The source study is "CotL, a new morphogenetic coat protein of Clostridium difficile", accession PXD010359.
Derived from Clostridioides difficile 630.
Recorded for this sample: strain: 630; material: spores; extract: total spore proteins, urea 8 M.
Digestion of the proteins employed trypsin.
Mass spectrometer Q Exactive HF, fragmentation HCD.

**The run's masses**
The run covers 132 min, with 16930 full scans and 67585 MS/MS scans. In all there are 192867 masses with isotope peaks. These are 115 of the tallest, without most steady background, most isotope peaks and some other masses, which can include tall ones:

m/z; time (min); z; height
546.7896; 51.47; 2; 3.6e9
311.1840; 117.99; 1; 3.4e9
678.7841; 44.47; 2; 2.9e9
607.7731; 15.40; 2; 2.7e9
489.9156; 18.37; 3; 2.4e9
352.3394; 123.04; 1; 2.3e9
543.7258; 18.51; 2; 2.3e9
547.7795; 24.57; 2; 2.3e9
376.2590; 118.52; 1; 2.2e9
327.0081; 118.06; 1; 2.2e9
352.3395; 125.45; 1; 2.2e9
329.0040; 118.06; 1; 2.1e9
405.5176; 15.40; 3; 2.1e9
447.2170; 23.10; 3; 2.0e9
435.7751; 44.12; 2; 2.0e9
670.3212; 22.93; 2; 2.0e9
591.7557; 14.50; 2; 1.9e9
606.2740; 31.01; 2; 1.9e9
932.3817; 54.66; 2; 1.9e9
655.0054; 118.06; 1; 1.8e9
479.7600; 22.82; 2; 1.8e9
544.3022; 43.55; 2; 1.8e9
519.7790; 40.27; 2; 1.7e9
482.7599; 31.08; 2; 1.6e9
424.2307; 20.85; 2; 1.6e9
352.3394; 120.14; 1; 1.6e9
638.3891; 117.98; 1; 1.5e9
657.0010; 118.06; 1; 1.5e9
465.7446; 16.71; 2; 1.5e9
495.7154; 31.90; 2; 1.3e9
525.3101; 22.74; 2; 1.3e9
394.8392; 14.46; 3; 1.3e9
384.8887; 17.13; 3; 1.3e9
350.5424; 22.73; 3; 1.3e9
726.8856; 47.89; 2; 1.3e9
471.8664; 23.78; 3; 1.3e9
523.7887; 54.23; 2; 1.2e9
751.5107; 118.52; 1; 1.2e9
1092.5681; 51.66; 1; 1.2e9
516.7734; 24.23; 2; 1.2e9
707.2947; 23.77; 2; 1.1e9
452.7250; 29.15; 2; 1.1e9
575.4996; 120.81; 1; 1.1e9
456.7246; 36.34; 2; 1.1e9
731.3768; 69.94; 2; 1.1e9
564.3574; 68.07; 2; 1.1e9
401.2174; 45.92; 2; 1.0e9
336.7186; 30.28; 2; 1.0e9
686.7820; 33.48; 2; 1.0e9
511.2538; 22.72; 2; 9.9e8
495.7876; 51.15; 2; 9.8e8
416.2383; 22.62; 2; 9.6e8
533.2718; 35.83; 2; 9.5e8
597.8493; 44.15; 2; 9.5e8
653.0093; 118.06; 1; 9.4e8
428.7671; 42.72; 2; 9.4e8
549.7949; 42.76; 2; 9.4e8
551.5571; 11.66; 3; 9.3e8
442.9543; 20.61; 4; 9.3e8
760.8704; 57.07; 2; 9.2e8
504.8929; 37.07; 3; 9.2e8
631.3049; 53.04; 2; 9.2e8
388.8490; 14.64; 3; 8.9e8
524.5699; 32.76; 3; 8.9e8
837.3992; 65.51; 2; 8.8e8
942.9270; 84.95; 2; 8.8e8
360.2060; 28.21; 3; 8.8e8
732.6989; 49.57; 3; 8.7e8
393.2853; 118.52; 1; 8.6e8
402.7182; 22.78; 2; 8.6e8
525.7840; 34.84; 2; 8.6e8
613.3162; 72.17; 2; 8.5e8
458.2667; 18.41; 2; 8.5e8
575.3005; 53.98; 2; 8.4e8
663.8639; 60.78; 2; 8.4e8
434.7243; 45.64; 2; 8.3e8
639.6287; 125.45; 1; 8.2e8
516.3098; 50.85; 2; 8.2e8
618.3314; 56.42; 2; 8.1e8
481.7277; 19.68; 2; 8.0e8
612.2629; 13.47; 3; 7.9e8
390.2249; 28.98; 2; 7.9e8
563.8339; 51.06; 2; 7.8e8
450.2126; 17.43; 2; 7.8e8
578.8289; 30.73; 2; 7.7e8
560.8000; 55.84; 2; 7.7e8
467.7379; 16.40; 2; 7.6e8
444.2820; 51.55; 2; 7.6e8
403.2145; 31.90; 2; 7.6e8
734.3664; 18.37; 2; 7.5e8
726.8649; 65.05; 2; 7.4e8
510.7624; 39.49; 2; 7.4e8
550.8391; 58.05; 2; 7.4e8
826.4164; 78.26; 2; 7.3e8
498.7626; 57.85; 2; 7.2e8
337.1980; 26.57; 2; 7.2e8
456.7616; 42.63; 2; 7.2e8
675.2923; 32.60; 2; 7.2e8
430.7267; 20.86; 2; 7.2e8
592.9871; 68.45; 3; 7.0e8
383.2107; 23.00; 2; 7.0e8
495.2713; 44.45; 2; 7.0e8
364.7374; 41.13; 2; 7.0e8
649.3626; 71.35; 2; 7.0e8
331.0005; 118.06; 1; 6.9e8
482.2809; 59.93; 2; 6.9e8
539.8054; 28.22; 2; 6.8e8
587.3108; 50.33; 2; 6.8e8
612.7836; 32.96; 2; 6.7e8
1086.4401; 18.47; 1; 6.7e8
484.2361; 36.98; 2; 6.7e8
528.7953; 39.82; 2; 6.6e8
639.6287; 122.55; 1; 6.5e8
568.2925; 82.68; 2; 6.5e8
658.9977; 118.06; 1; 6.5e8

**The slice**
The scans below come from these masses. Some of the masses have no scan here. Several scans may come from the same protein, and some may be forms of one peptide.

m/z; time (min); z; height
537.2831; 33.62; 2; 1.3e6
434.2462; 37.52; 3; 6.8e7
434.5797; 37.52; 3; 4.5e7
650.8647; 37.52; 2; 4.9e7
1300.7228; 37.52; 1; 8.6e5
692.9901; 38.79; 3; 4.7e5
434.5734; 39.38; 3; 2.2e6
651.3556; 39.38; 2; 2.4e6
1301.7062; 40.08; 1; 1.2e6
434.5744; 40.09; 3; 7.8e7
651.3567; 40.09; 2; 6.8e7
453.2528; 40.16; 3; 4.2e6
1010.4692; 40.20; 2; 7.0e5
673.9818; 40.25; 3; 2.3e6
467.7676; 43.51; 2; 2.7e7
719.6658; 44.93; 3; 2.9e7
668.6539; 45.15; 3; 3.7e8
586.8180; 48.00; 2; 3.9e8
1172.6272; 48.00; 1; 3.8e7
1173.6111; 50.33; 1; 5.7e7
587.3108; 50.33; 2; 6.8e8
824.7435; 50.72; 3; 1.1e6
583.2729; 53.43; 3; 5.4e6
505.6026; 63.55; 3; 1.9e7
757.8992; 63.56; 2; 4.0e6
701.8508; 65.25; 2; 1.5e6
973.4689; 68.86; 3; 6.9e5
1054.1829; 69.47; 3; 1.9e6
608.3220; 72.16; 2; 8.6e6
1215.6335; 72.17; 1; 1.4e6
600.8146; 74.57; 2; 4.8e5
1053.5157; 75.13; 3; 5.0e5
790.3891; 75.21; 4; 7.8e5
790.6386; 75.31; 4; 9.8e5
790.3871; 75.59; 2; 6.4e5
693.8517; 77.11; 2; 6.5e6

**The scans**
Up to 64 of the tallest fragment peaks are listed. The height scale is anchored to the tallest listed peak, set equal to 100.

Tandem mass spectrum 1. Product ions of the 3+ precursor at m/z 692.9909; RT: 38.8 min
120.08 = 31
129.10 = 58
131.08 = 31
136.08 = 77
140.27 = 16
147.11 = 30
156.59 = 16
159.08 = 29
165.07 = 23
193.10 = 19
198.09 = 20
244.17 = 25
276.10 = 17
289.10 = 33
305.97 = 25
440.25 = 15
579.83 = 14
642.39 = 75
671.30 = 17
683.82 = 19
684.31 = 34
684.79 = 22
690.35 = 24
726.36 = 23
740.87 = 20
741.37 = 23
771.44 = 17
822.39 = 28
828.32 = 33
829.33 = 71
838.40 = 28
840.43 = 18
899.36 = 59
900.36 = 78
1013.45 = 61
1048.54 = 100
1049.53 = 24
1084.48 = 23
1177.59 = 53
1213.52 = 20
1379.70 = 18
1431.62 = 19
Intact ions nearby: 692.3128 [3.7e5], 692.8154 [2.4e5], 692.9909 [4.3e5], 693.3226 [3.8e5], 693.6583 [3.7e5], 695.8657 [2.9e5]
Interpretation: SAM(ox)QYTTTEGYE(cam)PLREK
Estimated confidence: weak
Source protein: Aminotransferase (CD630_36640, Q181R8), if the peptide is right
Peak annotations: 1048.54 y8; 136.08 imm Y; 642.39 y5; 129.10 y1-H2O; 1177.59 y9; 131.08 a2; 147.11 y1; 159.08 b2; 822.39 y13^2; 690.35 y11^2; 741.37 y12^2 13C; 740.87 y12^2; 1379.70 y11

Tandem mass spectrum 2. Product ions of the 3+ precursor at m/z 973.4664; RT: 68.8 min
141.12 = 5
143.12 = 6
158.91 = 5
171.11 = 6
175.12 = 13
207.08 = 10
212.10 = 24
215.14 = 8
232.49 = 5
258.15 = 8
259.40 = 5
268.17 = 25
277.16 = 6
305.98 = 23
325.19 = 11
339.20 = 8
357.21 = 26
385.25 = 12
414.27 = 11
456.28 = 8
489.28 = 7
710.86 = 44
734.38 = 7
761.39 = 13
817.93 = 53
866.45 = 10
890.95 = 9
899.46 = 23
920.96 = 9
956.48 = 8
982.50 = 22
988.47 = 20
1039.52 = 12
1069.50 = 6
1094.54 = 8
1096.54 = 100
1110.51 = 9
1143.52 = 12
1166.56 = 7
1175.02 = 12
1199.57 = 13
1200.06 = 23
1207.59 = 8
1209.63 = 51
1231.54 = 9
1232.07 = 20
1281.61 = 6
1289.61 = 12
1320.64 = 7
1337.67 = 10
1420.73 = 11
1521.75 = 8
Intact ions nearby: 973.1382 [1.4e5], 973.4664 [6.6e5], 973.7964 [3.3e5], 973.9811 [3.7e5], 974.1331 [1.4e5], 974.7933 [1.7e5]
Interpretation: VSVAVLEEN(deam)GRSAM(ox)QYTTTEGYEPLR via the M+1 peak
Estimated confidence: strong
Source protein: Aminotransferase (CD630_36640, Q181R8)
Peak annotations: 357.21 b4; 268.17 b3-H2O; 988.47 y17^2; 175.12 y1; 1175.02 y20^2; 385.25 y3; 1110.51 y19^2; 339.20 b4-H2O; 456.28 b5; 734.38 y6; 1166.56 y10

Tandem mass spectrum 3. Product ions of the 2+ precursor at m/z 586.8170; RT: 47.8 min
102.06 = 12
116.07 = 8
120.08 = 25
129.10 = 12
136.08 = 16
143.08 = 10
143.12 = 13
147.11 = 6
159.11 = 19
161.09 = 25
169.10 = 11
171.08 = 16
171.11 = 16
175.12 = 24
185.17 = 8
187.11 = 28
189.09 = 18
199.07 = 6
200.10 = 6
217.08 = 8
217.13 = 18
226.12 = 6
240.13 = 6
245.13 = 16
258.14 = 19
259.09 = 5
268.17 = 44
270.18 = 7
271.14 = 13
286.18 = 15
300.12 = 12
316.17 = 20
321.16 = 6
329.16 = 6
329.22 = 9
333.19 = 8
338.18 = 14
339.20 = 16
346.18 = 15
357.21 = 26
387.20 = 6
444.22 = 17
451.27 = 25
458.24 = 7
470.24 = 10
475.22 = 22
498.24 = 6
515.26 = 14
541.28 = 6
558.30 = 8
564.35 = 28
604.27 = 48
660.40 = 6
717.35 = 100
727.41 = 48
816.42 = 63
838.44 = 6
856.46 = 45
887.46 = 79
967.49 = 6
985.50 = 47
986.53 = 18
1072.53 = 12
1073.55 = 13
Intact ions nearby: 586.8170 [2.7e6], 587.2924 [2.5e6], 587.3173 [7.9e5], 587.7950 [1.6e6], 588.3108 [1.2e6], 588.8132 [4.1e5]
Interpretation: VSVAVLEENGR
Estimated confidence: very strong
Source protein: Aminotransferase (CD630_36640, Q181R8)
Peak annotations: 717.35 y6; 887.46 y8; 816.42 y7; 604.27 y5; 268.17 b3-H2O; 187.11 b2; 357.21 b4; 175.12 y1; 475.22 y4; 258.14 int. SVA; 159.11 a2; 986.53 y9; 171.11 int. VA; 339.20 b4-H2O; 286.18 b3; 346.18 y3; 143.12 int. VA-CO; 1073.55 y10; 102.06 imm E; 169.10 b2-H2O; 329.22 a4; 270.18 int. VAV; 329.16 y3-NH3; 240.13 int. SVA-H2O; 259.09 int. EE

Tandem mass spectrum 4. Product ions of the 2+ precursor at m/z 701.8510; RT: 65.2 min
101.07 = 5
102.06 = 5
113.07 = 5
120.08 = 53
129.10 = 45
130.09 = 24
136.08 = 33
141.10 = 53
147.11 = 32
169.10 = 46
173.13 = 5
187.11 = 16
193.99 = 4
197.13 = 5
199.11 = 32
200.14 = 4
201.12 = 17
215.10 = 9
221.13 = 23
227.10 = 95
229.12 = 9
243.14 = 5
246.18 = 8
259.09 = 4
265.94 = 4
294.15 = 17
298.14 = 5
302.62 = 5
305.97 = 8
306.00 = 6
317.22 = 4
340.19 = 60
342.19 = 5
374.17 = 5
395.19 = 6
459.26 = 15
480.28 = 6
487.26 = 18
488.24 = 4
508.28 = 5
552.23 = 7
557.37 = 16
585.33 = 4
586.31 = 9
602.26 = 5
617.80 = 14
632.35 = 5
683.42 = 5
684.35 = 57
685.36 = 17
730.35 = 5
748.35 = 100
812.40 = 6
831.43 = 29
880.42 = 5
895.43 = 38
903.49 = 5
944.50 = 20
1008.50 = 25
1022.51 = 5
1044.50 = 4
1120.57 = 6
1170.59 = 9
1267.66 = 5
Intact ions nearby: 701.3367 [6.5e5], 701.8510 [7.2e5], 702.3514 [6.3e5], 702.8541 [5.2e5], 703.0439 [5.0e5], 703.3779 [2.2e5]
Interpretation: PAPELFPVEEM(ox)K
Estimated confidence: very strong
Source protein: Aminotransferase (CD630_36640, Q181R8)
Peak annotations: 748.35 y6; 340.19 int. PEL; 120.08 imm F; 141.10 a2; 169.10 b2; 129.10 y1-H2O; 895.43 y7; 147.11 y1; 831.43 y7-CH4SO; 1008.50 y8; 130.09 y1-NH3; 487.26 int. PELF; 294.15 y2; 617.80 y10^2; 552.23 y4; 395.19 b4; 480.28 a5; 730.35 y6-H2O; 102.06 imm E; 298.14 int. APE; 508.28 b5

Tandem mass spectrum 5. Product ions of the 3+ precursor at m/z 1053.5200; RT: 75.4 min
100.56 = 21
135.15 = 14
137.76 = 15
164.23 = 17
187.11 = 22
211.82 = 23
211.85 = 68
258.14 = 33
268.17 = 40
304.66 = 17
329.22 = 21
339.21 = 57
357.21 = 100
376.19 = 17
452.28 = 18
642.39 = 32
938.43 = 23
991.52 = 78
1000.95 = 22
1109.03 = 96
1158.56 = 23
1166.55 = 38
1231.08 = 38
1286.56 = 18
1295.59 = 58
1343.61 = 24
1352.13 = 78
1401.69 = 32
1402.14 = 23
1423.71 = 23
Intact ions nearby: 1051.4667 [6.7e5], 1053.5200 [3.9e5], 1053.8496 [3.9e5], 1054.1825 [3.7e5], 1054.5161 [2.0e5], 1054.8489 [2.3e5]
Interpretation: VSVAVLEEN(deam)GRSAMQYTTTEGYEPLREK
Estimated confidence: strong
Source protein: Aminotransferase (CD630_36640, Q181R8)
Peak annotations: 357.21 b4; 1109.03 y19^2; 991.52 y8; 1352.13 y23^2; 1295.59 y22^2; 339.21 b4-H2O; 268.17 b3-H2O; 1166.55 y20^2; 1231.08 y21^2; 258.14 y2-H2O; 642.39 y5; 1423.71 y12; 187.11 b2; 329.22 a4

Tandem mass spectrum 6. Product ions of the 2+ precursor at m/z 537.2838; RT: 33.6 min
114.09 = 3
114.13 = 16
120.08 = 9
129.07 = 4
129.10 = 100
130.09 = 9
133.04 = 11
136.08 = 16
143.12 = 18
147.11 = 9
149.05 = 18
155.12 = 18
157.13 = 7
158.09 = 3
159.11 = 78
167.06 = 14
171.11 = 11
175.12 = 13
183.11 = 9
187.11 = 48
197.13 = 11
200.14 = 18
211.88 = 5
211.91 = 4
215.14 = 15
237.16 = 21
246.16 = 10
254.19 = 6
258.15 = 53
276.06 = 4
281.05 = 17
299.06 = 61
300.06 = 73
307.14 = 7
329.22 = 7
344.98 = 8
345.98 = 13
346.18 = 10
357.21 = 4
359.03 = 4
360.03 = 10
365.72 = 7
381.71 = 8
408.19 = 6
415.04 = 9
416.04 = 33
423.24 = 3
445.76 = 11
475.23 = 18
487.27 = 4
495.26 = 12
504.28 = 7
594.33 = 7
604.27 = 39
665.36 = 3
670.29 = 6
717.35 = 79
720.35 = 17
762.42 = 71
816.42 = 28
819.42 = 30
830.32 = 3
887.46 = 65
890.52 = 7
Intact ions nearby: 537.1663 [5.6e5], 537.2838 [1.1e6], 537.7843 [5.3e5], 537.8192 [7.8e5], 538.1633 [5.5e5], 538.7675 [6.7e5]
Compared with scan 3, this peptide measures about 99.07 Da lighter. Shared peaks include scan 3's y1, y3, y4, y5, y6, y7 and y8. Moved by the same mass: scan 3's b3 to 187.11 (b2 here), b4 to 258.15 (b3 here).
Interpretation: SVAVLEENGR
Estimated confidence: very strong
Source protein: Aminotransferase (CD630_36640, Q181R8)
Peak annotations: 717.35 y6; 159.11 a2; 887.46 y8; 258.15 b3; 187.11 b2; 604.27 y5; 816.42 y7; 475.23 y4; 175.12 y1; 346.18 y3; 329.22 a4; 357.21 b4; 158.09 y1-NH3

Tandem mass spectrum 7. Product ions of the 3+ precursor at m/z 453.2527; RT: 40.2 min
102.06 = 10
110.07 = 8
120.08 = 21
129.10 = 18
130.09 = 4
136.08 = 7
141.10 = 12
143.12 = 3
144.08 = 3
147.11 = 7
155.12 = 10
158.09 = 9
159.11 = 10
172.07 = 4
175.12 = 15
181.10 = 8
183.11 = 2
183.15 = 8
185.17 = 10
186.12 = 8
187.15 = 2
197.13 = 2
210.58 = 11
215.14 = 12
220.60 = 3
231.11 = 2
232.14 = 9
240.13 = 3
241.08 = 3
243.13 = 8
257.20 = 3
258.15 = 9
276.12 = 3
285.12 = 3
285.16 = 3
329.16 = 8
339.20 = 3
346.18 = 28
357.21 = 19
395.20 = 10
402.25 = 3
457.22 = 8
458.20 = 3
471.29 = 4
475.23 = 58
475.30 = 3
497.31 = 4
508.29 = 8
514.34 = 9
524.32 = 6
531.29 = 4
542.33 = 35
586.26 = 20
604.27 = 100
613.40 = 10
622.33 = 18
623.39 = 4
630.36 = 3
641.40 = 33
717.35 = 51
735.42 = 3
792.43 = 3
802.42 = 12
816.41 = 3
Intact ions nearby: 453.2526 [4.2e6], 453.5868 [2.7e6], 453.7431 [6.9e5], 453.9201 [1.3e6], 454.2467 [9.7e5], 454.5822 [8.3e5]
Against scan 3, the neutral mass is about 185.12 Da heavier. The peaks in common include scan 3's y1, y3, y4, y5 and y6. Moved by the same mass: scan 3's b3 to 471.29 (b4 here), b4 to 542.33 (b5 here).
Interpretation: (cam)-KVSVAVLEENGR
Estimated confidence: weak
Other candidates: K(cam)VSVAVLEENGR, very weak
The doubt is over which residue is modified.
Source protein: Aminotransferase (CD630_36640, Q181R8), if the peptide is right
Peak annotations (best match): 604.27 y5; 475.23 y4; 717.35 y6; 542.33 b5; 641.40 b6; 346.18 y3; 586.26 y5-H2O; 357.21 int. VSVA; 175.12 y1; 215.14 int. LE-CO; 102.06 imm E; 613.40 a6; 514.34 a5; 232.14 y2; 158.09 y1-NH3; 258.15 int. SVA; 186.12 b1; 243.13 int. LE; 329.16 y3-NH3; 457.22 y4-H2O; 524.32 b5-H2O; 623.39 b6-H2O; 471.29 b4; 172.07 int. NG; 240.13 int. SVA-H2O; 257.20 a2; 458.20 y4-NH3; 144.08 int. NG-CO

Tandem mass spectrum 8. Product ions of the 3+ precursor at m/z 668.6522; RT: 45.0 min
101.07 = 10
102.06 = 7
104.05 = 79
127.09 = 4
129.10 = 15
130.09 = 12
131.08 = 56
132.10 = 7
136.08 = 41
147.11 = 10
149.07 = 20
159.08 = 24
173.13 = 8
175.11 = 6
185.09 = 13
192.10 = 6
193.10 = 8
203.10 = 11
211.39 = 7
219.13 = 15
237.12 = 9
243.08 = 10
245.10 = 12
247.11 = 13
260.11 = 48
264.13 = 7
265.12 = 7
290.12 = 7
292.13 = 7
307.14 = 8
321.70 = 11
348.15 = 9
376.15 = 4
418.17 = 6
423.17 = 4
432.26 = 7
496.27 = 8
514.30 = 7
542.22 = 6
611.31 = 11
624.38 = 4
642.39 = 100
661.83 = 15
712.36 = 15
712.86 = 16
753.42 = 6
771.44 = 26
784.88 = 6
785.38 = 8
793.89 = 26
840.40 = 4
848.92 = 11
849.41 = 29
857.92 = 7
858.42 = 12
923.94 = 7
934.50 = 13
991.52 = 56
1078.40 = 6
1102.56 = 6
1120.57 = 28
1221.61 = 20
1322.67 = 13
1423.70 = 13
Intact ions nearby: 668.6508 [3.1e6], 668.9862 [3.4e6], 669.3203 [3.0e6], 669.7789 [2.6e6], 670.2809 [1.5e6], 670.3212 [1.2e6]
Against scan 5, the neutral mass is about 1154.60 Da lighter. Recurring here: scan 5's y5, y8 and y12.
Interpretation: SAMQYTTTEGYEPLREK
Estimated confidence: very strong
Source protein: Aminotransferase (CD630_36640, Q181R8)
Peak annotations: 642.39 y5; 104.05 imm M; 131.08 a2; 991.52 y8; 260.11 int. MQ; 136.08 imm Y; 849.41 y14-NH3^2; 1120.57 y9; 771.44 y6; 793.89 y13^2; 159.08 b2; 1221.61 y10; 712.86 y12^2 13C; 661.83 y11^2; 712.36 y12^2; 129.10 y1-H2O; 934.50 y7; 1322.67 y11; 1423.70 y12; 185.09 int. TT-H2O; 247.11 int. YT-H2O; 130.09 y1-NH3; 858.42 y14^2 13C; 321.70 y5^2; 611.31 y10^2; 848.92 y14-H2O^2; 203.10 int. TT; 147.11 y1; 101.07 imm Q; 237.12 int. YT-CO; 496.27 y8^2; 785.38 y13-NH3^2; 290.12 b3; 292.13 int. QY; 432.26 y3; 857.92 y14^2; 265.12 int. YT; 102.06 imm E; 264.13 int. QY-CO; 1102.56 y9-H2O; 418.17 b4; 784.88 y13-H2O^2; 753.42 y6-H2O; 175.11 int. TT-CO; 624.38 y5-H2O

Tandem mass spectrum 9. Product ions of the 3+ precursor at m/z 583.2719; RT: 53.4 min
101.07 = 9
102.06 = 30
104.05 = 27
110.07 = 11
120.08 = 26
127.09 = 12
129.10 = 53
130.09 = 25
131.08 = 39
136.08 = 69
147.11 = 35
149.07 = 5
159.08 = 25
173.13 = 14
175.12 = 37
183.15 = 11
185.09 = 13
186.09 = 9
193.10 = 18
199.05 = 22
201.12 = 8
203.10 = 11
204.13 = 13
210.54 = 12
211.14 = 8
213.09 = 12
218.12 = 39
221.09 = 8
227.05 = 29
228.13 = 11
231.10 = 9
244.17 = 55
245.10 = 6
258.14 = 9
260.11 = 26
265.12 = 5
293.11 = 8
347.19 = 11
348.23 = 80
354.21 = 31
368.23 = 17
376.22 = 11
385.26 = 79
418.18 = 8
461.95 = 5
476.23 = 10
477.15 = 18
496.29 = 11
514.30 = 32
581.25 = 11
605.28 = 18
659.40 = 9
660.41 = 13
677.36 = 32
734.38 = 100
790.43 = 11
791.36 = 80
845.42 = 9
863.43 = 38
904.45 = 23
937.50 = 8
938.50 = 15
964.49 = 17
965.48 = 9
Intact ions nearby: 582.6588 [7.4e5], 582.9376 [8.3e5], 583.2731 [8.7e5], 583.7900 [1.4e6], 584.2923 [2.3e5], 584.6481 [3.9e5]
Interpretation: SAMQYTTTEGYEPLR via the M+1 peak
Estimated confidence: very strong
Source protein: Aminotransferase (CD630_36640, Q181R8)
Peak annotations: 734.38 y6; 385.26 y3; 136.08 imm Y; 131.08 a2; 863.43 y7; 175.12 y1; 677.36 y5; 514.30 y4; 102.06 imm E; 104.05 imm M; 159.08 b2; 368.23 y3-NH3; 964.49 y8; 581.25 b5; 496.29 y4-H2O; 101.07 imm Q; 845.42 y7-H2O; 418.18 b4

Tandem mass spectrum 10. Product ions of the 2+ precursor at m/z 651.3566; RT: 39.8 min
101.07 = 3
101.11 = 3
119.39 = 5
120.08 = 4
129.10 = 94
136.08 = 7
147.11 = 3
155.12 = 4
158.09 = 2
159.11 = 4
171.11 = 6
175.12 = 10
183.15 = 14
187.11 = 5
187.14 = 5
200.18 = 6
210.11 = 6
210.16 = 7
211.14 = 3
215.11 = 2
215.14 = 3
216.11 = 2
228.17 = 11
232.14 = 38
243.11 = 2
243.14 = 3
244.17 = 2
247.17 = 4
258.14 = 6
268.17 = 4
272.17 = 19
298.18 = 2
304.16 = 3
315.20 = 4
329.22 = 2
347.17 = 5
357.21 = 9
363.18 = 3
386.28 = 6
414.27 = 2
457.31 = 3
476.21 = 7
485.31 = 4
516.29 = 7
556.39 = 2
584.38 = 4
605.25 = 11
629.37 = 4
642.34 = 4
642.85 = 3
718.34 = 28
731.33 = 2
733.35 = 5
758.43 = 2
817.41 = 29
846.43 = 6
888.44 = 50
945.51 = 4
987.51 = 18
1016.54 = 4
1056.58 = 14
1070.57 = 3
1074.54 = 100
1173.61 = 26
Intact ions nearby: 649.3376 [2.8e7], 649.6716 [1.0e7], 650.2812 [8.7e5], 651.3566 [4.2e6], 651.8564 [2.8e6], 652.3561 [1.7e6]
Interpretation: KVSVAVLEEN(deam)GR
Estimated confidence: very strong
Source protein: Aminotransferase (CD630_36640, Q181R8)
Peak annotations: 1074.54 y10; 888.44 y8; 232.14 y2; 817.41 y7; 718.34 y6; 1173.61 y11; 987.51 y9; 605.25 y5; 228.17 b2; 175.12 y1; 357.21 int. VSVA; 476.21 y4; 210.16 b2-H2O; 386.28 a4; 171.11 int. VA; 258.14 int. SVA; 200.18 a2; 347.17 y3; 187.11 int. VS; 315.20 b3; 485.31 b5; 584.38 b6; 159.11 int. VS-CO; 211.14 b2-NH3; 215.14 int. LE-CO; 101.11 a1; 457.31 a5; 1070.57 b10; 243.14 int. LE; 158.09 y1-NH3; 414.27 b4; 298.18 b3-NH3; 215.11 y2-NH3

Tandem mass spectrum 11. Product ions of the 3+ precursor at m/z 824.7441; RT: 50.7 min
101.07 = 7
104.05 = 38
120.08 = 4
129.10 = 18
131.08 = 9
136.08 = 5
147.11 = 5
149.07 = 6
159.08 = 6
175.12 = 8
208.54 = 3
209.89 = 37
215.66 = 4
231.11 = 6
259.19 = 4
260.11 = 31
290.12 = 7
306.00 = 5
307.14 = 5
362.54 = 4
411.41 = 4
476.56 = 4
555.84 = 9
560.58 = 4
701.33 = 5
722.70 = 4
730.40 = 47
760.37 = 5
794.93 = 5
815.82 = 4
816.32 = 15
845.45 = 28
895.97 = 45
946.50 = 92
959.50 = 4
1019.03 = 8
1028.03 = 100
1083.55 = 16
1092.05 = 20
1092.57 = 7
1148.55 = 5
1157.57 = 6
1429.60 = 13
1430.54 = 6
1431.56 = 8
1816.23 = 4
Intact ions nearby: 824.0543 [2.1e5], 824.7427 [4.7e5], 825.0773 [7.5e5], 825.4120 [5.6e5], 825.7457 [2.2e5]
Against scan 8, the neutral mass is about 468.28 Da heavier. Shared peaks include scan 8's b2 and b3. Moved by the same mass, divided by the ion's charge: scan 8's y5^2 to 555.84 (y9^2 here), y8^2 to 730.40 (y12^2 here), y10^2 to 845.45 (y14^2 here), y11^2 to 895.97 (y15^2 here), y12^2 to 946.50 (y16^2 here).
Interpretation: SAMQYTTTEGYEPLREK(cam)IAAR
Estimated confidence: weak
Other candidates: SAMQYTTTEGYEPLRE(cam)KIAAR, very weak
The doubt is over which residue is modified.
Source protein: Aminotransferase (CD630_36640, Q181R8), if the peptide is right
Peak annotations (best match): 1028.03 y17^2; 946.50 y16^2; 730.40 y12^2; 895.97 y15^2; 104.05 imm M; 260.11 int. MQ; 845.45 y14^2; 1092.05 y18^2; 1083.55 y18-NH3^2; 555.84 y9^2; 131.08 a2; 175.12 y1; 1019.03 y17-H2O^2; 290.12 b3; 101.07 imm Q; 159.08 b2; 1157.57 y19^2; 794.93 y13^2; 136.08 imm Y; 1148.55 y19-H2O^2

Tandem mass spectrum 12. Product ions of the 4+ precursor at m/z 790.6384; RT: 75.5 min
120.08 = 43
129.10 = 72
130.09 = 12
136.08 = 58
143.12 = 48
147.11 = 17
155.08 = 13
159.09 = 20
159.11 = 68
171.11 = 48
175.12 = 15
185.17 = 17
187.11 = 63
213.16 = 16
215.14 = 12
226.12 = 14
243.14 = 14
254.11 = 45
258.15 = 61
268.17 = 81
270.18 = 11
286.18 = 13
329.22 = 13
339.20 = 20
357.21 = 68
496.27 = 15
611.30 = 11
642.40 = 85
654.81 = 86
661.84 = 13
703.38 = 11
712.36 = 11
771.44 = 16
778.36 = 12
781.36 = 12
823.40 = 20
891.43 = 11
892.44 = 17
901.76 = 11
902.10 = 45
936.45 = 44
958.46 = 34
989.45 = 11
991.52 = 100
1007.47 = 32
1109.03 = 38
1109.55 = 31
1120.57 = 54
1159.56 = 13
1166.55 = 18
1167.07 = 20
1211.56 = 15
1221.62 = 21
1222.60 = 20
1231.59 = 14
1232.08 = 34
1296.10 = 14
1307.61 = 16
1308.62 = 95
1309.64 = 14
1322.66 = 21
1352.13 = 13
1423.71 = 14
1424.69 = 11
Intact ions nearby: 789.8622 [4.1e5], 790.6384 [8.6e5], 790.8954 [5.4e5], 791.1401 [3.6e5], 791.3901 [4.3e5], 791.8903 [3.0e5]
Interpretation: VSVAVLEEN(deam)GRSAMQYTTTEGYEPLREK via the M+1 peak
Estimated confidence: strong
Source protein: Aminotransferase (CD630_36640, Q181R8)
Peak annotations: 991.52 y8; 642.40 y5; 268.17 b3-H2O; 129.10 y1-H2O; 357.21 b4; 159.11 a2; 187.11 b2; 258.15 y2-H2O; 136.08 imm Y; 1120.57 y9; 171.11 int. VA; 143.12 int. VA-CO; 902.10 y23^3 13C; 1109.03 y19^2; 958.46 y25^3; 1221.62 y10; 1322.66 y11; 339.20 b4-H2O; 1166.55 y20^2; 147.11 y1; 185.17 int. VL-CO; 1307.61 b24^2; 771.44 y6; 213.16 int. VL; 496.27 y8^2; 1423.71 y12; 243.14 int. LE; 286.18 b3; 329.22 a4; 661.84 y11^2; 1352.13 y23^2; 130.09 y1-NH3; 215.14 int. LE-CO; 901.76 y23^3; 712.36 y12^2; 611.30 y10^2; 270.18 int. VAV

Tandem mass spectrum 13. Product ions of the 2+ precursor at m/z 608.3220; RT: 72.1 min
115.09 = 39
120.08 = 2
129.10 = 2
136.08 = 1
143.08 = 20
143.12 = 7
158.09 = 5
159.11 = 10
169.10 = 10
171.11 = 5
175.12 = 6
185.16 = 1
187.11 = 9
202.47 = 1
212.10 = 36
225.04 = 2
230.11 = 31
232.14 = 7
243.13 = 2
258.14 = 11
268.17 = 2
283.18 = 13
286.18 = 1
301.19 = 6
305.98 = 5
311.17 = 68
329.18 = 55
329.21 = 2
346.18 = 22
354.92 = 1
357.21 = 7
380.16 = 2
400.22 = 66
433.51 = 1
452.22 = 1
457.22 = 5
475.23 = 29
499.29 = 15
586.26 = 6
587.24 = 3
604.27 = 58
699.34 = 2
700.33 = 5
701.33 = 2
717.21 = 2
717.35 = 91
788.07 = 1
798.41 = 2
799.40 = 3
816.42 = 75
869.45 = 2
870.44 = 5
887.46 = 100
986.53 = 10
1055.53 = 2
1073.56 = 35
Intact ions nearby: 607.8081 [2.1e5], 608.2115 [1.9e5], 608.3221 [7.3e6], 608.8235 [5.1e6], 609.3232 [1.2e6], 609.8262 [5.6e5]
Against scan 3, this peptide measures about 43.01 Da heavier. Shared peaks include that scan's y3, y4, y5, y6, y7, y8, y9 and y10. Shifted by that mass: that scan's b2 to 230.11, b3 to 329.18, b4 to 400.22.
Interpretation: (carb)-VSVAVLEENGR
Estimated confidence: strong
Source protein: Aminotransferase (CD630_36640, Q181R8)
Peak annotations: 887.46 y8; 717.35 y6; 816.42 y7; 311.17 b3-H2O; 400.22 b4; 604.27 y5; 329.18 b3; 115.09 a1; 212.10 b2-H2O; 1073.56 y10; 230.11 b2; 475.23 y4; 346.18 y3; 143.08 b1; 499.29 b5; 258.14 int. SVA; 986.53 y9; 159.11 int. SV-CO; 169.10 int. SV-H2O; 187.11 int. SV; 357.21 int. SVAV; 143.12 int. VA-CO; 232.14 y2; 175.12 y1; 301.19 a3; 586.26 y5-H2O; 171.11 int. VA; 870.44 y8-NH3; 700.33 y6-NH3; 158.09 y1-NH3; 457.22 y4-H2O; 587.24 y5-NH3; 243.13 int. LE; 798.41 y7-H2O; 699.34 y6-H2O; 869.45 y8-H2O

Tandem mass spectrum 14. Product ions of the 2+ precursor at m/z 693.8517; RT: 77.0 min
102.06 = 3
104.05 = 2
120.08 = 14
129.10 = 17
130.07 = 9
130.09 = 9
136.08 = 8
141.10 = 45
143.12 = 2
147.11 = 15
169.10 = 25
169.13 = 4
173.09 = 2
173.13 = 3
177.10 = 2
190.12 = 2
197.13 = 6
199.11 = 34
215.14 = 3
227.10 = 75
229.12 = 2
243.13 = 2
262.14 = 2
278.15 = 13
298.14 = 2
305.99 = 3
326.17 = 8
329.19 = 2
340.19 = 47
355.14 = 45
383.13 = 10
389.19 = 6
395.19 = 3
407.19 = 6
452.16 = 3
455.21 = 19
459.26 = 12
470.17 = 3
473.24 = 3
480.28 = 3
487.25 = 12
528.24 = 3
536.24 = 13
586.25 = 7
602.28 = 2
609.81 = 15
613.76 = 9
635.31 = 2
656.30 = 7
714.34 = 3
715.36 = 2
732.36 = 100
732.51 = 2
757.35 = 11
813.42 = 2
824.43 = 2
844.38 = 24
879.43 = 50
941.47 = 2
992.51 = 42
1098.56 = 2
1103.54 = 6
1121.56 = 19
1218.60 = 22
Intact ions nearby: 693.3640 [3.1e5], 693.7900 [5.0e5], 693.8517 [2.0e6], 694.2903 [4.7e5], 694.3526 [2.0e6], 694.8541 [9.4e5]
Relative to scan 4, the neutral mass is about 16.00 Da lighter. The peaks in common include that scan's b2, b4 and y1. Shifted by that mass: that scan's y2 to 278.15, y4 to 536.24, y6 to 732.36, y7 to 879.43, y8 to 992.51.
Interpretation: PAPELFPVEEMK
Estimated confidence: very strong
Source protein: Aminotransferase (CD630_36640, Q181R8)
Peak annotations: 732.36 y6; 227.10 int. PE; 879.43 y7; 340.19 int. PEL; 141.10 a2; 992.51 y8; 199.11 int. PE-CO; 169.10 b2; 1218.60 y10; 455.21 int. PVEE; 1121.56 y9; 129.10 y1-H2O; 609.81 y10^2; 147.11 y1; 120.08 imm F; 278.15 y2; 536.24 y4; 487.25 int. PELF; 130.09 y1-NH3; 326.17 int. PVE; 586.25 int. PVEEM; 389.19 y3-H2O; 1103.54 y9-H2O; 197.13 int. PV; 407.19 y3; 169.13 int. PV-CO; 102.06 imm E; 395.19 b4; 215.14 int. EL-CO; 714.34 y6-H2O; 229.12 int. VE; 298.14 int. APE; 104.05 imm M; 635.31 y5; 243.13 int. EL

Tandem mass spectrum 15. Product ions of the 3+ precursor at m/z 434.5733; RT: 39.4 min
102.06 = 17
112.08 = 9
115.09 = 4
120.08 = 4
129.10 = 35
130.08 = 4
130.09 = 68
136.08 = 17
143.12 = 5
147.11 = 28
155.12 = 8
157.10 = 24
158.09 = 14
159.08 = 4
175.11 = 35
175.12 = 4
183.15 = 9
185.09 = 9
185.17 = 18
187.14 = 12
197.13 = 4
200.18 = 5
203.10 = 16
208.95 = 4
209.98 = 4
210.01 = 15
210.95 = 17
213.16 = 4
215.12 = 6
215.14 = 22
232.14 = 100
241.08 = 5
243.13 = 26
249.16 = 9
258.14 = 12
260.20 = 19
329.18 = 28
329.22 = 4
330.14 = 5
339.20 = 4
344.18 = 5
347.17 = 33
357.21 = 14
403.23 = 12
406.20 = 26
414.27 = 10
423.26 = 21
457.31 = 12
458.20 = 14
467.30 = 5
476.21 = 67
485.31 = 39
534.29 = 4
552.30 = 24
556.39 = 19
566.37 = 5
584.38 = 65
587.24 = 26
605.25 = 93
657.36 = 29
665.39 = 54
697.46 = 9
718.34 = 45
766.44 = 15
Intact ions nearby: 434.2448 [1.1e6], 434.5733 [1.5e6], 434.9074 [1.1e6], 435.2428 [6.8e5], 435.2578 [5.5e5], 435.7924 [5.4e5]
The same neutral mass as scan 10, in a different charge state and at about the same time. The peaks in common include scan 10's b4, b5, b6, y2, y3, y4, y5 and y6.
Interpretation: KVSVAVLEEN(deam)GR
Estimated confidence: very strong
Source protein: Aminotransferase (CD630_36640, Q181R8)
Peak annotations: 232.14 y2; 605.25 y5; 476.21 y4; 584.38 b6; 718.34 y6; 485.31 b5; 347.17 y3; 243.13 int. LE; 587.24 y5-H2O; 215.14 int. LE-CO; 556.39 a6; 185.17 int. VL-CO; 102.06 imm E; 357.21 int. VSVA; 158.09 y1-NH3; 458.20 y4-H2O; 457.31 a5; 258.14 int. SVA; 414.27 b4; 697.46 b7; 215.12 y2-NH3; 566.37 b6-H2O; 200.18 a2; 467.30 b5-H2O; 330.14 y3-NH3; 213.16 int. VL

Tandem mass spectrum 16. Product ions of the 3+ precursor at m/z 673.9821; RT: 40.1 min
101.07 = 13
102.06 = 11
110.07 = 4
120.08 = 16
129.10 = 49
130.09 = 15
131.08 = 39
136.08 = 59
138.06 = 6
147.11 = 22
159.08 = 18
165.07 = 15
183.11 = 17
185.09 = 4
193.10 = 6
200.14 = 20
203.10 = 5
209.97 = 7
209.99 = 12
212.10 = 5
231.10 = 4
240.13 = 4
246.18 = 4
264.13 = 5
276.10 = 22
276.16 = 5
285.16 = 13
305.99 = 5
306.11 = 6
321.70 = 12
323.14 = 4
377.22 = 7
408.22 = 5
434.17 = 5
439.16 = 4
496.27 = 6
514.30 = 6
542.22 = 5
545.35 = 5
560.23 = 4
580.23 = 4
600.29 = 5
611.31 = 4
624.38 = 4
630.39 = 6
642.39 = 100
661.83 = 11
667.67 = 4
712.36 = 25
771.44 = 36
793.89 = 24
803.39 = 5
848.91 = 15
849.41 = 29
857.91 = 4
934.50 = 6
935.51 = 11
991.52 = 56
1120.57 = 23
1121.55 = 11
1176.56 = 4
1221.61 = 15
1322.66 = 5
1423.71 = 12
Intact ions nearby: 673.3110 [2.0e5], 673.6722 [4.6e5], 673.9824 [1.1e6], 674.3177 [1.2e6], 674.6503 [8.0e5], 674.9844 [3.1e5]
Compared with scan 8, this peptide measures about 15.99 Da heavier. The peaks in common include that scan's y10, y10^2, y11, y11^2, y12, y12^2, y13^2 and y14^2. Moved by the same mass: scan 8's b3 to 306.11, b4 to 434.17.
Interpretation: SAM(ox)QYTTTEGYEPLREK
Estimated confidence: very strong
Source protein: Aminotransferase (CD630_36640, Q181R8)
Peak annotations: 642.39 y5; 136.08 imm Y; 991.52 y8; 129.10 y1-H2O; 131.08 a2; 771.44 y6; 849.41 y14-NH3^2; 712.36 y12^2; 793.89 y13^2; 1120.57 y9; 276.10 int. M(ox)Q; 147.11 y1; 159.08 b2; 1221.61 y10; 130.09 y1-NH3; 848.91 y14-H2O^2; 101.07 imm Q; 321.70 y5^2; 1423.71 y12; 661.83 y11^2; 102.06 imm E; 377.22 y6-H2O^2; 934.50 y7; 306.11 b3; 203.10 int. TT; 276.16 y2; 1322.66 y11; 545.35 y4; 434.17 b4; 857.91 y14^2; 231.10 int. TE; 611.31 y10^2; 624.38 y5-H2O; 185.09 int. TT-H2O

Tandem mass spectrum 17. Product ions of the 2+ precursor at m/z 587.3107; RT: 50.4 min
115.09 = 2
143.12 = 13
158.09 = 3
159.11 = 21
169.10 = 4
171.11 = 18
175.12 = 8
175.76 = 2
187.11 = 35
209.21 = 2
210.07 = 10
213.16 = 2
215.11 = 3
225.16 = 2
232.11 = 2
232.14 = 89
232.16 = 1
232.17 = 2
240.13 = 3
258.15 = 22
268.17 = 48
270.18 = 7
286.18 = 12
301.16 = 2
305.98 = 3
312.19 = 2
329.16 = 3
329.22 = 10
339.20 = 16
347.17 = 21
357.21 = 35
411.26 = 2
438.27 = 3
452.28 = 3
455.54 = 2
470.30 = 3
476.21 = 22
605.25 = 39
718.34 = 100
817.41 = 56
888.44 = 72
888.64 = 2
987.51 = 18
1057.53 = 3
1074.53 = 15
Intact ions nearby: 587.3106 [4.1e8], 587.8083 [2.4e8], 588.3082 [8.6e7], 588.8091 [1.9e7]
Against scan 3, this peptide measures about 0.99 Da heavier. Recurring here: that scan's b2, b3, b4 and y1. Moved by the same mass: that scan's y3 to 347.17, y4 to 476.21, y5 to 605.25, y6 to 718.34, y7 to 817.41.
Interpretation: VSVAVLEEN(deam)GR
Estimated confidence: very strong
Source protein: Aminotransferase (CD630_36640, Q181R8)
Peak annotations: 718.34 y6; 232.14 y2; 888.44 y8; 817.41 y7; 268.17 b3-H2O; 605.25 y5; 187.11 b2; 357.21 b4; 476.21 y4; 258.15 int. SVA; 347.17 y3; 159.11 a2; 987.51 y9; 171.11 int. VA; 339.20 b4-H2O; 1074.53 y10; 143.12 int. VA-CO; 286.18 b3; 329.22 a4; 175.12 y1; 270.18 int. VAV; 169.10 b2-H2O; 240.13 int. SVA-H2O; 438.27 b5-H2O; 215.11 y2-NH3; 158.09 y1-NH3; 329.16 y3-H2O; 213.16 int. VL

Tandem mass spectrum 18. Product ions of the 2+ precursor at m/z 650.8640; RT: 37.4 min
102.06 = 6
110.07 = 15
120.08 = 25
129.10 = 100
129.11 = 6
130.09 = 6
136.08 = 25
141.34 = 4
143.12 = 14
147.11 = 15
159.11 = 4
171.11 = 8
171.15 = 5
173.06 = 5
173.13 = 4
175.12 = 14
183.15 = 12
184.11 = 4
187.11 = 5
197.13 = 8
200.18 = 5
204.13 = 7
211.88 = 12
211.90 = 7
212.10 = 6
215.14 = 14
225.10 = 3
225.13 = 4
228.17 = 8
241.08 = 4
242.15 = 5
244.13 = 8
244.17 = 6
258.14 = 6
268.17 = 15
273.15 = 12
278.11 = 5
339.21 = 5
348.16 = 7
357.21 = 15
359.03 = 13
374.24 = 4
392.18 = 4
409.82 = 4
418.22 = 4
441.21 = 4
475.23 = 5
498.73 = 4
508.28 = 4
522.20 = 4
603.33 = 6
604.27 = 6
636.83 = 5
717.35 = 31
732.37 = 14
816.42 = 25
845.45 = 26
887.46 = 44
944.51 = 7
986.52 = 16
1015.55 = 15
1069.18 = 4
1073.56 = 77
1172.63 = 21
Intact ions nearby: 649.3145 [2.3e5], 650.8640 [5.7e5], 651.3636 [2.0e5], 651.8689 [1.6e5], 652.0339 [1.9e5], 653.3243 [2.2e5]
Relative to scan 15, the neutral mass is about 0.98 Da lighter. Shifted by that mass: scan 15's y4 to 475.23, y5 to 604.27, y6 to 717.35.
Interpretation: KVSVAVLEENGR
Estimated confidence: very strong
Source protein: Aminotransferase (CD630_36640, Q181R8)
Peak annotations: 1073.56 y10; 887.46 y8; 717.35 y6; 816.42 y7; 1172.63 y11; 986.52 y9; 357.21 int. VSVA; 175.12 y1; 228.17 b2; 258.14 int. SVA; 604.27 y5; 102.06 imm E; 129.11 imm R; 475.23 y4; 200.18 a2

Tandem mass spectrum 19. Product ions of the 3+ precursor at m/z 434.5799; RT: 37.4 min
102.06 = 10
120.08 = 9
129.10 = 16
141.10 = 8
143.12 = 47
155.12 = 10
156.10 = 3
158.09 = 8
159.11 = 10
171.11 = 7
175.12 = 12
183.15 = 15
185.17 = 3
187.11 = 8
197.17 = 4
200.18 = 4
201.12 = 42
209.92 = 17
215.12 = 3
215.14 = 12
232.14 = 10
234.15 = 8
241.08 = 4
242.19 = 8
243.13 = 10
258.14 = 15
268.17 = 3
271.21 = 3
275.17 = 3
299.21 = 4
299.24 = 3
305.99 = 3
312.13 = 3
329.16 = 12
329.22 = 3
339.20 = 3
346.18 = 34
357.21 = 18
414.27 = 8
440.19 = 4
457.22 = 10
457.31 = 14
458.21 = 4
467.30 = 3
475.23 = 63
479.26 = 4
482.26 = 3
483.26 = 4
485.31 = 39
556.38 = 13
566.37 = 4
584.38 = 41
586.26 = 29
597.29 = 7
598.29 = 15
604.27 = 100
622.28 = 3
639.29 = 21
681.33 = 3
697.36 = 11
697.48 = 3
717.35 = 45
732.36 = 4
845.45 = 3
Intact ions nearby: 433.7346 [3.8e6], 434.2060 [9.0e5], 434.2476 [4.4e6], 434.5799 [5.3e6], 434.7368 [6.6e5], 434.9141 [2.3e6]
Interpretation: KVSVAVLEENGR via the M+1 peak
Estimated confidence: very strong
Source protein: Aminotransferase (CD630_36640, Q181R8)
Peak annotations: 604.27 y5; 475.23 y4; 143.12 int. VA-CO; 717.35 y6; 584.38 b6; 485.31 b5; 346.18 y3; 586.26 y5-H2O; 357.21 int. VSVA; 258.14 int. SVA; 457.31 a5; 556.38 a6; 175.12 y1; 215.14 int. LE-CO; 329.16 y3-NH3; 102.06 imm E; 243.13 int. LE; 159.11 int. VS-CO; 232.14 y2; 457.22 y4-H2O; 158.09 y1-NH3; 187.11 int. VS; 414.27 b4; 171.11 int. VA; 566.37 b6-H2O; 200.18 a2; 458.21 y4-NH3; 467.30 b5-H2O; 215.12 y2-NH3

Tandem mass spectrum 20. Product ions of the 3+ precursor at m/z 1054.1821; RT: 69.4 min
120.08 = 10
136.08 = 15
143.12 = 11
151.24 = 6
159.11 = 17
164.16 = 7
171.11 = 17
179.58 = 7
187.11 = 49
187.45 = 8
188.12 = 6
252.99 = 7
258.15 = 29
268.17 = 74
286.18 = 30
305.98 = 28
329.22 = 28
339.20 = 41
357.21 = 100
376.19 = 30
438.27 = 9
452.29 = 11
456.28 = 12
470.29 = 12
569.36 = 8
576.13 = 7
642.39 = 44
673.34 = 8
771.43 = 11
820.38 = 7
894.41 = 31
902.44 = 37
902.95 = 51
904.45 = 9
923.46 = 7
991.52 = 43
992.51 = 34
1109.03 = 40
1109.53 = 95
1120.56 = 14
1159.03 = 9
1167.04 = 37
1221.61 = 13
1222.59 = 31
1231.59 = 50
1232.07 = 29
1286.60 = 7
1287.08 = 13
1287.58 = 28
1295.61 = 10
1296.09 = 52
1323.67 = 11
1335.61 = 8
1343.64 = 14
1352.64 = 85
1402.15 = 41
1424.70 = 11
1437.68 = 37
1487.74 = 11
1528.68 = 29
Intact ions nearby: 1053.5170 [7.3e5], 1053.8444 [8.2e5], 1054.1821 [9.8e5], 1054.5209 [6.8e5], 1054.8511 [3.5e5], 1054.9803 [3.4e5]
Interpretation: VSVAVLEEN(deam)GRSAMQYTTTEGYEPLREK via the M+2 peak
Estimated confidence: strong
Source protein: Aminotransferase (CD630_36640, Q181R8)
Peak annotations: 357.21 b4; 1109.53 y19^2 13C; 268.17 b3-H2O; 187.11 b2; 642.39 y5; 991.52 y8; 339.20 b4-H2O; 1109.03 y19^2; 286.18 b3; 258.15 y2-H2O; 1287.58 y22-NH3^2 13C; 329.22 a4; 159.11 a2; 136.08 imm Y; 1120.56 y9; 1343.64 y23-NH3^2; 1287.08 y22-NH3^2; 1221.61 y10; 456.28 b5; 771.43 y6; 1295.61 y22^2; 438.27 b5-H2O; 569.36 b6; 1286.60 y22-H2O^2

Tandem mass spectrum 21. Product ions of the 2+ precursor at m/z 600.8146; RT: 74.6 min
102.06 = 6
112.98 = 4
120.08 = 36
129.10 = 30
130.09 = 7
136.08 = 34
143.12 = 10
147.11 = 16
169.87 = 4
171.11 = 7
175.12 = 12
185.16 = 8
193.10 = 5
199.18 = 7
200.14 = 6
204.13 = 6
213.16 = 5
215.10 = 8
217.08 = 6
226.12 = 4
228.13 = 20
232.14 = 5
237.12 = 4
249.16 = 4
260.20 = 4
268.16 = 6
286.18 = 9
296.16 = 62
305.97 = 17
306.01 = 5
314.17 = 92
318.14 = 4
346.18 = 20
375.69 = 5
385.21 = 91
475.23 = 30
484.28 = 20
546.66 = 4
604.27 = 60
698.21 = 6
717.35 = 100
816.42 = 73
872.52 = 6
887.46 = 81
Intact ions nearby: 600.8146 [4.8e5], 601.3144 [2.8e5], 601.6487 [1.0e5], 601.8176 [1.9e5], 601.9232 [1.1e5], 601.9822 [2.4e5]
Compared with scan 3, this peptide measures about 28.00 Da heavier. The peaks in common include that scan's y1, y3, y4, y5, y6, y7 and y8. Moved by the same mass: scan 3's b2 to 215.10, b3 to 314.17, b4 to 385.21.
Interpretation: (fo)-VSVAVLEENGR
Estimated confidence: strong
Source protein: Aminotransferase (CD630_36640, Q181R8)
Peak annotations: 717.35 y6; 314.17 b3; 385.21 b4; 887.46 y8; 816.42 y7; 296.16 b3-H2O; 604.27 y5; 475.23 y4; 484.28 b5; 346.18 y3; 175.12 y1; 143.12 int. VA-CO; 286.18 a3; 185.16 int. VL-CO; 215.10 b2; 171.11 int. VA; 102.06 imm E; 213.16 int. VL; 232.14 y2

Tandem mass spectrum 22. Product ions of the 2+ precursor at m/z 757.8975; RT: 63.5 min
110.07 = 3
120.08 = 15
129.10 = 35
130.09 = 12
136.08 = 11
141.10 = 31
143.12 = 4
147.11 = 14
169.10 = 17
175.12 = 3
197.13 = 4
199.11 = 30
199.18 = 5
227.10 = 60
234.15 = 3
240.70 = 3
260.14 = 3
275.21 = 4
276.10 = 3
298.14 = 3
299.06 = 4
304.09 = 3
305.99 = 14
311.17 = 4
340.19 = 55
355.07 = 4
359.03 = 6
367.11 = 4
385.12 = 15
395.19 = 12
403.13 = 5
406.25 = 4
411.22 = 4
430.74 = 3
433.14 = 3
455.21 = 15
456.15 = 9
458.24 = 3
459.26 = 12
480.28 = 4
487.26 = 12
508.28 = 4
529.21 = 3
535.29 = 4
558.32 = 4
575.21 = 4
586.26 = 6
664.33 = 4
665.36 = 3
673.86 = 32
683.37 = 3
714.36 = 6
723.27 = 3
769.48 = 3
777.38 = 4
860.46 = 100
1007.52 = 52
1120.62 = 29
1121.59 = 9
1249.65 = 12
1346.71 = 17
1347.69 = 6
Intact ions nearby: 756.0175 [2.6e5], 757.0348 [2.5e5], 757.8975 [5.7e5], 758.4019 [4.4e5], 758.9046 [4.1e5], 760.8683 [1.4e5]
Against scan 14, the neutral mass is about 128.09 Da heavier. Shared peaks include scan 14's b2, b4 and y1. Moved by the same mass: scan 14's y2 to 406.25 (y3 here), y3 to 535.29 (y4 here), y4 to 664.33 (y5 here), y6 to 860.46 (y7 here), y7 to 1007.52 (y8 here).
Interpretation: PAPELFPVEEMKK
Estimated confidence: very strong
Source protein: Aminotransferase (CD630_36640, Q181R8)
Peak annotations: 860.46 y7; 227.10 int. PE; 340.19 int. PEL; 1007.52 y8; 129.10 y1-H2O; 673.86 y11^2; 141.10 a2; 199.11 int. PE-CO; 1120.62 y9; 169.10 b2; 1346.71 y11; 120.08 imm F; 455.21 int. PVEE; 147.11 y1; 130.09 y1-NH3; 487.26 int. PELF; 1249.65 y10; 395.19 b4; 586.26 int. PVEEM; 480.28 a5; 508.28 b5; 275.21 y2; 411.22 int. APEL; 197.13 int. PV; 406.25 y3; 664.33 y5; 535.29 y4; 683.37 int. PELFPV; 298.14 int. APE; 260.14 int. MK

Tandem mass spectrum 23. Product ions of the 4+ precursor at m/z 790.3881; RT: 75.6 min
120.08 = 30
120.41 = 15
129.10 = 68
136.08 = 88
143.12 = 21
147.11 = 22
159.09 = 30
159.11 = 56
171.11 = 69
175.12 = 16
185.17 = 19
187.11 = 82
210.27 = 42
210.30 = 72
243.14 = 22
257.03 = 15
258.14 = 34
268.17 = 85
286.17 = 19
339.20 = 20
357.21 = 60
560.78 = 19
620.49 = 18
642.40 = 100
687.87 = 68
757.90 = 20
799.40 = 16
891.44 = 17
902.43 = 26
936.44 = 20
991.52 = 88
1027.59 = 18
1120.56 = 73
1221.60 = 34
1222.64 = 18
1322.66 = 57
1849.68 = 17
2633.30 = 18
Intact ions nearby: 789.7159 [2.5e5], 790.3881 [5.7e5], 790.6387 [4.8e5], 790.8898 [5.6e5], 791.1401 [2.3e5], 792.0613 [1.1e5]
Same neutral mass as scan 5, at another charge and at about the same time. Recurring here: that scan's b2, b4, y5 and y8.
Interpretation: VSVAVLEEN(deam)GRSAMQYTTTEGYEPLREK
Estimated confidence: moderate
Other candidates: VSVAVLEENGRSAMQ(deam)YTTTEGYEPLREK, very weak
Source protein: Aminotransferase (CD630_36640, Q181R8)
Peak annotations (best match): 642.40 y5; 991.52 y8; 136.08 imm Y; 268.17 b3-H2O; 187.11 b2; 1120.56 y9; 171.11 int. VA; 129.10 y1-H2O; 357.21 b4; 1322.66 y11; 159.11 a2; 258.14 y2-H2O; 1221.60 y10; 243.14 int. LE; 147.11 y1; 143.12 int. VA-CO; 339.20 b4-H2O; 286.17 b3; 560.78 y9^2

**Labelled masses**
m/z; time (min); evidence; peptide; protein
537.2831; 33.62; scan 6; SVAVLEENGR; Aminotransferase (Q181R8)
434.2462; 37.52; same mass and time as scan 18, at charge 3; KVSVAVLEENGR; Aminotransferase (Q181R8)
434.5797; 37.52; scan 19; KVSVAVLEENGR via the M+1 peak; Aminotransferase (Q181R8)
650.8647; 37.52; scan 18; KVSVAVLEENGR; Aminotransferase (Q181R8)
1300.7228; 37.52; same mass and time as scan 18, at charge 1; KVSVAVLEENGR; Aminotransferase (Q181R8)
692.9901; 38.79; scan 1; SAM(ox)QYTTTEGYE(cam)PLREK (only a guess); Aminotransferase (Q181R8), if the peptide is right
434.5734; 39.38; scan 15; KVSVAVLEEN(deam)GR; Aminotransferase (Q181R8)
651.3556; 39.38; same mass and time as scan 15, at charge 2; KVSVAVLEEN(deam)GR; Aminotransferase (Q181R8)
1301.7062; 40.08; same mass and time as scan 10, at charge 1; KVSVAVLEEN(deam)GR; Aminotransferase (Q181R8)
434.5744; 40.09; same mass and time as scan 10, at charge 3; KVSVAVLEEN(deam)GR; Aminotransferase (Q181R8)
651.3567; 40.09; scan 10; KVSVAVLEEN(deam)GR; Aminotransferase (Q181R8)
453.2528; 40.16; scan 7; (cam)-KVSVAVLEENGR (uncertain); Aminotransferase (Q181R8), if the peptide is right
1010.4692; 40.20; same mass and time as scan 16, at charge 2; SAM(ox)QYTTTEGYEPLREK; Aminotransferase (Q181R8)
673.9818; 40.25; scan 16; SAM(ox)QYTTTEGYEPLREK; Aminotransferase (Q181R8)
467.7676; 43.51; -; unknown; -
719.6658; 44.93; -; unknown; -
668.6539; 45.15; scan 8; SAMQYTTTEGYEPLREK; Aminotransferase (Q181R8)
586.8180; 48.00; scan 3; VSVAVLEENGR; Aminotransferase (Q181R8)
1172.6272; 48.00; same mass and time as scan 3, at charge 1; VSVAVLEENGR; Aminotransferase (Q181R8)
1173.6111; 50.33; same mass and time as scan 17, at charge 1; VSVAVLEEN(deam)GR; Aminotransferase (Q181R8)
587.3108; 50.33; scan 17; VSVAVLEEN(deam)GR; Aminotransferase (Q181R8)
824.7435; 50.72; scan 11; SAMQYTTTEGYEPLREK(cam)IAAR (uncertain); Aminotransferase (Q181R8), if the peptide is right
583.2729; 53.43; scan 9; SAMQYTTTEGYEPLR via the M+1 peak; Aminotransferase (Q181R8)
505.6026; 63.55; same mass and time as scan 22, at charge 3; PAPELFPVEEMKK; Aminotransferase (Q181R8)
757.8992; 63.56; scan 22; PAPELFPVEEMKK; Aminotransferase (Q181R8)
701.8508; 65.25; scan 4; PAPELFPVEEM(ox)K; Aminotransferase (Q181R8)
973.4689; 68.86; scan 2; VSVAVLEEN(deam)GRSAM(ox)QYTTTEGYEPLR via the M+1 peak; Aminotransferase (Q181R8)
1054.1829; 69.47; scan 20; VSVAVLEEN(deam)GRSAMQYTTTEGYEPLREK via the M+2 peak; Aminotransferase (Q181R8)
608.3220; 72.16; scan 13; (carb)-VSVAVLEENGR; Aminotransferase (Q181R8)
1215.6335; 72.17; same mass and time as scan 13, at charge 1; (carb)-VSVAVLEENGR; Aminotransferase (Q181R8)
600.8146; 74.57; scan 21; (fo)-VSVAVLEENGR; Aminotransferase (Q181R8)
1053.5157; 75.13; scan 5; VSVAVLEEN(deam)GRSAMQYTTTEGYEPLREK; Aminotransferase (Q181R8)
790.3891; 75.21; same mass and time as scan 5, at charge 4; VSVAVLEEN(deam)GRSAMQYTTTEGYEPLREK; Aminotransferase (Q181R8)
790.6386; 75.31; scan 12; VSVAVLEEN(deam)GRSAMQYTTTEGYEPLREK via the M+1 peak; Aminotransferase (Q181R8)
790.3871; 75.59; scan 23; VSVAVLEEN(deam)GRSAMQYTTTEGYEPLREK (uncertain); Aminotransferase (Q181R8)
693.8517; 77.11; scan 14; PAPELFPVEEMK; Aminotransferase (Q181R8)

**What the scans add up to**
- Scans 2, 3, 4, 5, 6, 8, 9, 10, 12, 13, 14, 15, 16, 17, 18, 19, 20, 21, 22 and 23: 9 peptides of Aminotransferase (CD630_36640, Q181R8). These scans cover residues 37-77 of its 398 residues. Scans 1, 7 and 11 may belong here too.